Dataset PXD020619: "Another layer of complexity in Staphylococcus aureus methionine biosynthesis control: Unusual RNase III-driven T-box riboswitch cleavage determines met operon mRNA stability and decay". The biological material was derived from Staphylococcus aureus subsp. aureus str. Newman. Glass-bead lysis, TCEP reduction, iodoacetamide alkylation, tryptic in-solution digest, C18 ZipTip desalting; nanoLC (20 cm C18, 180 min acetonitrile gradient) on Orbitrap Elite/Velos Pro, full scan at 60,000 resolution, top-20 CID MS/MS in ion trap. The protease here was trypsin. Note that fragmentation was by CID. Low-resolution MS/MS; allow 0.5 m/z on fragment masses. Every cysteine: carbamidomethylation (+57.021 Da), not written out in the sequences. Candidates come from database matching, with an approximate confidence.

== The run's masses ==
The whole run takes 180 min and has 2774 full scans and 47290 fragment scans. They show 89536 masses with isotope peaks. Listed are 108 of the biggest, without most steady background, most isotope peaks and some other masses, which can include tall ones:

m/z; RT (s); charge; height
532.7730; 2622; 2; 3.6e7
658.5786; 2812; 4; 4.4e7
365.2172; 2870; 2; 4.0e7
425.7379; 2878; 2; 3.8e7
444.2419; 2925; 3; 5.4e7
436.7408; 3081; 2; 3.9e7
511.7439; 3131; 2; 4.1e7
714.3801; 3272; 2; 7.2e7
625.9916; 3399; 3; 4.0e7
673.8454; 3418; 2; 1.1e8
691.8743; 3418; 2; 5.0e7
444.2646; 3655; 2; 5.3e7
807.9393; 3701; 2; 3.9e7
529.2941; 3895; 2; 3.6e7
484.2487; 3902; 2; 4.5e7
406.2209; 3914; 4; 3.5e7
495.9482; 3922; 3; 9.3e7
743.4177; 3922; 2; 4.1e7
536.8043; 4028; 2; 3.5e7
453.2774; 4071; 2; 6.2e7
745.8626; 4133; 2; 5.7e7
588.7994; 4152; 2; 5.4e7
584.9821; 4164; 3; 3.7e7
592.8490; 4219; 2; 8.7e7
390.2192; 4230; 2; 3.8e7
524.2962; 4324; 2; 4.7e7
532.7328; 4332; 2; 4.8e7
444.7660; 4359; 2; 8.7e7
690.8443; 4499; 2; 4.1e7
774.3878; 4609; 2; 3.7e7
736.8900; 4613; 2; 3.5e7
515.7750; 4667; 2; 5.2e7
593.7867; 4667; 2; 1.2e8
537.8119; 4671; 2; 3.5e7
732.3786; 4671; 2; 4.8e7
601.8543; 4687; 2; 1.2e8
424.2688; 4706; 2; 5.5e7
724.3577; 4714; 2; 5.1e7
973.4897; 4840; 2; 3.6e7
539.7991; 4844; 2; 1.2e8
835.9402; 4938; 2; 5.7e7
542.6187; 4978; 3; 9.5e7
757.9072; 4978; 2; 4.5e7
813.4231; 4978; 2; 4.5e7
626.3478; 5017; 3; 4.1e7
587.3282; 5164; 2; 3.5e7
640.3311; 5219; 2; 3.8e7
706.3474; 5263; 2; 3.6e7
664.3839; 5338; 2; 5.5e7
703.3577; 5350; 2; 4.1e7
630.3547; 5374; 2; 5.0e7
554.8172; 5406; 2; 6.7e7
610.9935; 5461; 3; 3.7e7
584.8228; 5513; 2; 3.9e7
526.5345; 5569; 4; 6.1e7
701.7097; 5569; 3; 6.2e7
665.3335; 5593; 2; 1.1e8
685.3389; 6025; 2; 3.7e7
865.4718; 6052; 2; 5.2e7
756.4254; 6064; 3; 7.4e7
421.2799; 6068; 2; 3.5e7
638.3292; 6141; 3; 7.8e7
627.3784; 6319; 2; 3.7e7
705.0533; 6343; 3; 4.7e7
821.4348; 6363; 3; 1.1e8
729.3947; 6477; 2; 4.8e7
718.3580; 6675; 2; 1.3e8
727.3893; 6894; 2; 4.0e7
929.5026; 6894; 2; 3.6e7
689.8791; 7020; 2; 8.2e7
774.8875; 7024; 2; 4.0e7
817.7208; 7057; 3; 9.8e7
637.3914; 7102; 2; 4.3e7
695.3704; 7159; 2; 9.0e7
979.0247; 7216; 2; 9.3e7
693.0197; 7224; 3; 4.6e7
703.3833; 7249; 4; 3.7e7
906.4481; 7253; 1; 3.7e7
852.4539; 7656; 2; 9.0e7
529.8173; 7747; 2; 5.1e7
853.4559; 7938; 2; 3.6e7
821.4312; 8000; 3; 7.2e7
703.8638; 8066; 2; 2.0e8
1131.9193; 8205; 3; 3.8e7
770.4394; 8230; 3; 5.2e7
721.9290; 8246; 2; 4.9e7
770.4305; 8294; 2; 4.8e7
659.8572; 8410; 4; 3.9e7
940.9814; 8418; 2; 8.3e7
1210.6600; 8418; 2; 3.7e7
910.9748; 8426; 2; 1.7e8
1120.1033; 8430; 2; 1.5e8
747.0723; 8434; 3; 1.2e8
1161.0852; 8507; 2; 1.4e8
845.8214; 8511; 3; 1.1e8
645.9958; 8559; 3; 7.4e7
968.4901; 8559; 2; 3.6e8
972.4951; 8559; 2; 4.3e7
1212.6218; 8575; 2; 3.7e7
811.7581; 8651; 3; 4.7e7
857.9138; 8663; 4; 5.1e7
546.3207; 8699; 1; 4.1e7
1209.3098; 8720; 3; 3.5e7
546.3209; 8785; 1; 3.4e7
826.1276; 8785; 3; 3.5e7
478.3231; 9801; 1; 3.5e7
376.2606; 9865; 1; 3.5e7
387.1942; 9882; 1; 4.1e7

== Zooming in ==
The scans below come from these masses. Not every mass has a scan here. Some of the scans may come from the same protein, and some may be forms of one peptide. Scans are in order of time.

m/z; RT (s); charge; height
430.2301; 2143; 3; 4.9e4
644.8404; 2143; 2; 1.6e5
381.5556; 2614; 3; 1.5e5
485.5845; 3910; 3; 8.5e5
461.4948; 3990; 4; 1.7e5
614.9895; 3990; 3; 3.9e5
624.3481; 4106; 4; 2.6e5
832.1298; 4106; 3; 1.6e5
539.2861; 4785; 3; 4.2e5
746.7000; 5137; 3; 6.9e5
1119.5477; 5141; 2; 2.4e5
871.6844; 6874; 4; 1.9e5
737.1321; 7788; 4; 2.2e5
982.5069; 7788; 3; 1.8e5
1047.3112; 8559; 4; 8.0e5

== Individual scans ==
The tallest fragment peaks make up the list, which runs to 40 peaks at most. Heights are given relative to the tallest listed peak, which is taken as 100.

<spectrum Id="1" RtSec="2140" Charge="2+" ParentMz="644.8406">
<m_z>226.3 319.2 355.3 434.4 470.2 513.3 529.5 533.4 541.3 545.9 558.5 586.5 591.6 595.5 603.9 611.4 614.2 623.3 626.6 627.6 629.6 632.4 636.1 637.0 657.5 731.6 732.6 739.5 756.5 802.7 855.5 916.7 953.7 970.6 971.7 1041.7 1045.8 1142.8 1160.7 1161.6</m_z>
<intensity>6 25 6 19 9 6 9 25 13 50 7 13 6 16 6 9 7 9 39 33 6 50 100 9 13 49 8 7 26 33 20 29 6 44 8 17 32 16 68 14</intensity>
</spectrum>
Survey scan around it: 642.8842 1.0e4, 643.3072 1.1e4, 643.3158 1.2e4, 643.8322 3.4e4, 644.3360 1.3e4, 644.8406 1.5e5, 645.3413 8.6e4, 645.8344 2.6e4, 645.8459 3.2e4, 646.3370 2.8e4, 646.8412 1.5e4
Rank 1: KDENAVVVDATK - secure, 99%
Assignments:
mz,ion
226.3,b2-H2O
319.2,y3
355.3,b3-H2O
434.4,y4
470.2,b4-NH3
533.4,y5
541.3,b5-NH3
558.5,b5
632.4,y6
636.1,precursor-H2O^2+
657.5,b6
731.6,y7
732.6,y7 M+1
739.5,b7-NH3
756.5,b7
802.7,y8
855.5,b8
916.7,y9
953.7,b9-NH3
970.6,b9
971.7,b9 M+1
1041.7,b10
1045.8,y10
1142.8,b11
1160.7,y11
1161.6,y11 M+1

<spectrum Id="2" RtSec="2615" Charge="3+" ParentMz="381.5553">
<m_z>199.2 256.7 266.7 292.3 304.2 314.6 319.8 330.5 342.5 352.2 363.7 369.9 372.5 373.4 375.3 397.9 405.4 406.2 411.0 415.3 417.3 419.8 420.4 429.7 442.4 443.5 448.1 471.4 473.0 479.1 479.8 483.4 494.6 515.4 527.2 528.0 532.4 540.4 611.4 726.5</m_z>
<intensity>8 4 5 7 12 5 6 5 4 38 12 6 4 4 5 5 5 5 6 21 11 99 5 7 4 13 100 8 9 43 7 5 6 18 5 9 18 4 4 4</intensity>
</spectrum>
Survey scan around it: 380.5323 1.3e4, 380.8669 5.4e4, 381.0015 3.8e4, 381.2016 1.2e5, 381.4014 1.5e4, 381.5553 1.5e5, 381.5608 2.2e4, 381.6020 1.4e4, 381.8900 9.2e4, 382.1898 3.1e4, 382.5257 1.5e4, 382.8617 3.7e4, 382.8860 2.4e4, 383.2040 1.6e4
Rank 1: LKQLGADIER - secure, 99%
Assignments:
mz,ion
304.2,y2
352.2,b3-H2O
363.7,b7^2+
417.3,y3
420.4,b8^2+
483.4,b4
515.4,y9^2+ or y4-NH3
532.4,y4
540.4,b5
611.4,b6
726.5,b7

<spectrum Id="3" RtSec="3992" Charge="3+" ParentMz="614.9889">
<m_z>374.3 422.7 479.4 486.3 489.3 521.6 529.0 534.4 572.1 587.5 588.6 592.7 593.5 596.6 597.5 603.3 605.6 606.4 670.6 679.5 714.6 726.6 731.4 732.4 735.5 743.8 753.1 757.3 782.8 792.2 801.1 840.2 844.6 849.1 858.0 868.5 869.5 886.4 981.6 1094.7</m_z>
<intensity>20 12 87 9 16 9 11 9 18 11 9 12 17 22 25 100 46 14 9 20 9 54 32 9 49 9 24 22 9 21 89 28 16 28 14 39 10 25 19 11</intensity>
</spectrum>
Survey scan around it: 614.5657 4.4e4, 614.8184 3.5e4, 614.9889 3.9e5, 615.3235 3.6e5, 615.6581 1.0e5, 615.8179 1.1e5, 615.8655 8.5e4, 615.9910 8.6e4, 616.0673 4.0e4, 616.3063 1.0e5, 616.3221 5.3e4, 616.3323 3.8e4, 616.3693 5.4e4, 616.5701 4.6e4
Rank 1: ELNEERDILNKDLNK - secure, 99%
Assignments:
mz,ion
374.3,y3
422.7,y7^2+
479.4,y8^2+
486.3,b4
489.3,y4
534.4,y13^3+
572.1,y14^3+
670.6,y11-H2O^2+
679.5,y11^2+
726.6,b12-H2O^2+
731.4,y6
732.4,y6 M+1
735.5,b12^2+
792.2,b13^2+ or y13-H2O^2+
801.1,y13^2+
844.6,y7
849.1,b14^2+
886.4,b7

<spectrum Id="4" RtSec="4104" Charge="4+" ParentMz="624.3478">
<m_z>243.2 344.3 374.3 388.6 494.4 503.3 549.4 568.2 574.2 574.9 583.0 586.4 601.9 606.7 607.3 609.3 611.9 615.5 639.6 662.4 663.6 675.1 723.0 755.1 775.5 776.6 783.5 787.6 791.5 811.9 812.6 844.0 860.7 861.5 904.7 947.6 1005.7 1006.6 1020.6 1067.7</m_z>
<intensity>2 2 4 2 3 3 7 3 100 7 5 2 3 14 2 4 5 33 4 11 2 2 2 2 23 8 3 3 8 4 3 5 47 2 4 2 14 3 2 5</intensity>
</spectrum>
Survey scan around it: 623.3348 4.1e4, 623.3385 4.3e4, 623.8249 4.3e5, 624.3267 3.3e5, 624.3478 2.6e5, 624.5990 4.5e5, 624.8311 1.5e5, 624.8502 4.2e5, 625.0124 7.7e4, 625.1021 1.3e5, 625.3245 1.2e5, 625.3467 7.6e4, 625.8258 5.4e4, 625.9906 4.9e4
Rank 1: LGHAIVALPGGCAIGSRPIEQHIK - probable, 90%
Assignments:
mz,ion
243.2,y2-NH3
574.2,b12^2+ or y16^3+
609.3,b13^2+
662.4,b7
675.1,y12^2+
755.1,y13^2+
775.5,b8
776.6,b8 M+1
811.9,y15^2+
860.7,y16^2+
1020.6,y8

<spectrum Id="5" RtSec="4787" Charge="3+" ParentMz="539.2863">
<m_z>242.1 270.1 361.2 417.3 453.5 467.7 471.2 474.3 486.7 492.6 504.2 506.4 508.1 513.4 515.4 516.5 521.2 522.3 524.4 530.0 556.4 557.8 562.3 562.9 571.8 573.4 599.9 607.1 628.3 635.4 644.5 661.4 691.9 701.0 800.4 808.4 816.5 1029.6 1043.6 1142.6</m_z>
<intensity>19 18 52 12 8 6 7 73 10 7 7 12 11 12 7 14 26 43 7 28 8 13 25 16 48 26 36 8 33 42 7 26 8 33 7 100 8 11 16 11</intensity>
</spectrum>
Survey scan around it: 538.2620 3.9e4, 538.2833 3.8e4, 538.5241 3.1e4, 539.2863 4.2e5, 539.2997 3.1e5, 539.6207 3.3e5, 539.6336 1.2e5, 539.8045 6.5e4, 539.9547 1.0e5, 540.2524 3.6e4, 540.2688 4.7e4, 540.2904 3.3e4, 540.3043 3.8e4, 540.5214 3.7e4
Rank 1: VSHLSYIGDAVIGER - probable, 90%
Assignments:
mz,ion
361.2,y3
474.3,y4
486.7,b9^2+
506.4,y14^3+ or b5-H2O
513.4,b10-H2O^2+
522.3,b10^2+
524.4,b5
556.4,y5-NH3
562.9,b11-H2O^2+
571.8,b11^2+
573.4,y5
628.3,b12^2+
644.5,y6
800.4,b7
816.5,y8
1043.6,b10
1142.6,b11

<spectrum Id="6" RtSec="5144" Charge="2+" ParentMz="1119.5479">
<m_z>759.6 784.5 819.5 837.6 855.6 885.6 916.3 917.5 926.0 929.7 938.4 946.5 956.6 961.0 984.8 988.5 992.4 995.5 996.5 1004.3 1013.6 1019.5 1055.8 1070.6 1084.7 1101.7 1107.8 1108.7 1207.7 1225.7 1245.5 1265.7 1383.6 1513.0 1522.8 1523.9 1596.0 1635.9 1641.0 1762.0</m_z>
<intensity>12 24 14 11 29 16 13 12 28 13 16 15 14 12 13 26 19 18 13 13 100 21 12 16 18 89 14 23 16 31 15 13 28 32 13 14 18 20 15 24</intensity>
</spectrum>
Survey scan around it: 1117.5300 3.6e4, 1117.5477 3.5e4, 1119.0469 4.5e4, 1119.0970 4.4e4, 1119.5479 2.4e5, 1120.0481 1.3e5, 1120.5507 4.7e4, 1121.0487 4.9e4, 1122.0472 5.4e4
Rank 1: SLYSFQEEQLGTAHAVQMAK - secure, 99%
Assignments:
mz,ion
784.5,y7
837.6,y8-H2O or b7-H2O
855.6,y8 or b7
956.6,y9
1013.6,y10
1084.7,a9
1108.7,y11-H2O
1207.7,b10-H2O
1225.7,b10
1265.7,b11-NH3
1513.0,y14
1641.0,y15
1762.0,b16

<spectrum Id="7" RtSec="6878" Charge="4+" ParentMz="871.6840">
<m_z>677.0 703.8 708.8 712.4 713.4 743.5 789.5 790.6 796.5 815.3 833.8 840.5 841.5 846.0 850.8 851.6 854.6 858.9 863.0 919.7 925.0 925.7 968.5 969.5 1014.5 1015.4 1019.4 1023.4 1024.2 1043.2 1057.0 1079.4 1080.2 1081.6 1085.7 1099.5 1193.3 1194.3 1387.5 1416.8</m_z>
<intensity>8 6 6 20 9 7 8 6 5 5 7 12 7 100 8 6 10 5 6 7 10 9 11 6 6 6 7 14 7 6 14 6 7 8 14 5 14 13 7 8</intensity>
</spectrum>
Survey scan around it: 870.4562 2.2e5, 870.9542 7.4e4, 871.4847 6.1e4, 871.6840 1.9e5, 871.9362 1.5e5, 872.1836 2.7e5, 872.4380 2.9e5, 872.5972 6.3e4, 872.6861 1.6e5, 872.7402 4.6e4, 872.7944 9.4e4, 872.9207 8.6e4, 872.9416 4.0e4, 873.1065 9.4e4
Rank 1: ETLETLIAHHEDANAQATVLSASIQQPYGYGR - probable, 90%
Assignments:
mz,ion
712.4,y6
713.4,y6 M+1
840.5,y7
841.5,y7 M+1
925.0,b26^3+
968.5,y8
969.5,y8 M+1
1023.4,b19^2+
1081.6,y9
1193.3,b23-H2O^2+

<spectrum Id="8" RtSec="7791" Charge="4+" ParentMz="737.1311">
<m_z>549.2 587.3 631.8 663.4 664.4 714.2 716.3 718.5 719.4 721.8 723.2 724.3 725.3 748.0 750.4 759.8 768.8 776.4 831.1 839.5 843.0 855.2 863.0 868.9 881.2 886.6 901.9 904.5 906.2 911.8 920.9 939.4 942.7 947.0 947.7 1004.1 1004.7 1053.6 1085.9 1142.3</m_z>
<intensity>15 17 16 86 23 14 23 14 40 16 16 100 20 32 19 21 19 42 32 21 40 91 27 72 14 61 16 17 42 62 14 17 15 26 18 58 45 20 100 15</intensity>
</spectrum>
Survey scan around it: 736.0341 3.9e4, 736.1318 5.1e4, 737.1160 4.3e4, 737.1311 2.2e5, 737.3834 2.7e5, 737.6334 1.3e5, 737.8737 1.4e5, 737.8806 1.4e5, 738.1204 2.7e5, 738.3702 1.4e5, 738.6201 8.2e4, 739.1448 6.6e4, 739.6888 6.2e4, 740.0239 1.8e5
Rank 1: GKTLIENAAKEPEIVDLANYINEMGGR - probable, 90%
Assignments:
mz,ion
549.2,y5
663.4,y6
664.4,y6 M+1
724.3,b20^3+
748.0,b14^2+
776.4,y7
843.0,b23^3+
855.2,b16^2+
886.6,b24^3+
911.8,b17^2+
939.4,y8
947.0,b18^2+
1004.1,b19^2+
1053.6,y9
1085.9,b20^2+
1142.3,b21^2+

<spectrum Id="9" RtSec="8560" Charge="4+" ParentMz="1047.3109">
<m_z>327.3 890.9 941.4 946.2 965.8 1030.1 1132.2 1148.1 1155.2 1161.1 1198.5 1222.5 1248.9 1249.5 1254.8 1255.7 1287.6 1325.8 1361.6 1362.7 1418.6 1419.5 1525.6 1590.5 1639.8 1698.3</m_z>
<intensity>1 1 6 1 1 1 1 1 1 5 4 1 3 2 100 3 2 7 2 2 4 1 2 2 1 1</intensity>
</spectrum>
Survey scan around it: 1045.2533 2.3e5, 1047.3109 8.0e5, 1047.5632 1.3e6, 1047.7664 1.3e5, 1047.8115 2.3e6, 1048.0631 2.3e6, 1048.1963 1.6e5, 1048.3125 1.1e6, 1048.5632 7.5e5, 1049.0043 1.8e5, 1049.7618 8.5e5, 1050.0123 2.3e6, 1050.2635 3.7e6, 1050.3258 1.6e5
Rank 1: LVNVPALSDVETINNVLTTLNADVTYKKDENAVVVDATK - probable, 90%
Assignments:
mz,ion
1248.9,y35-NH3^3+
1254.8,y23^2+
1325.8,y37^3+
1418.6,y26^2+

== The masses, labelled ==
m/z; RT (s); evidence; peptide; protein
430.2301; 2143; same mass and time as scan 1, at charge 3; KDENAVVVDATK; murA1
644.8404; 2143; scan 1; KDENAVVVDATK; murA1
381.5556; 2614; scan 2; LKQLGADIER; murA1
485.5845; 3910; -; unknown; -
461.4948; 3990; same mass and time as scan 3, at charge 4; ELNEERDILNKDLNK; femA
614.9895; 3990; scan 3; ELNEERDILNKDLNK; femA
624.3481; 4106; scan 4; LGHAIVALPGGCAIGSRPIEQHIK; murA1
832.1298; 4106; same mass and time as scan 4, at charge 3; LGHAIVALPGGCAIGSRPIEQHIK; murA1
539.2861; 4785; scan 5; VSHLSYIGDAVIGER; glmU
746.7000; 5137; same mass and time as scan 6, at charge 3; SLYSFQEEQLGTAHAVQMAK; a variant or close relative of glmU
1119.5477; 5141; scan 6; SLYSFQEEQLGTAHAVQMAK; a variant or close relative of glmU
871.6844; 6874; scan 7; ETLETLIAHHEDANAQATVLSASIQQPYGYGR; glmU
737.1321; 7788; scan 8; GKTLIENAAKEPEIVDLANYINEMGGR; murA1
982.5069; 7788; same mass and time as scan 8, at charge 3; GKTLIENAAKEPEIVDLANYINEMGGR; murA1
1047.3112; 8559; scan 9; LVNVPALSDVETINNVLTTLNADVTYKKDENAVVVDATK; murA1

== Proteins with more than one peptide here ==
- Scans 1, 2, 4, 8 and 9: 5 peptides of UDP-N-acetylglucosamine 1-carboxyvinyltransferase 1 (murA1, Q931H5). These scans cover residues 42-80, 108-131, 182-208 and 409-418 of its 421 residues.
- Scans 5, 6 and 7: 3 peptides of Bifunctional protein GlmU (glmU, Q99WA4) or of its close relatives.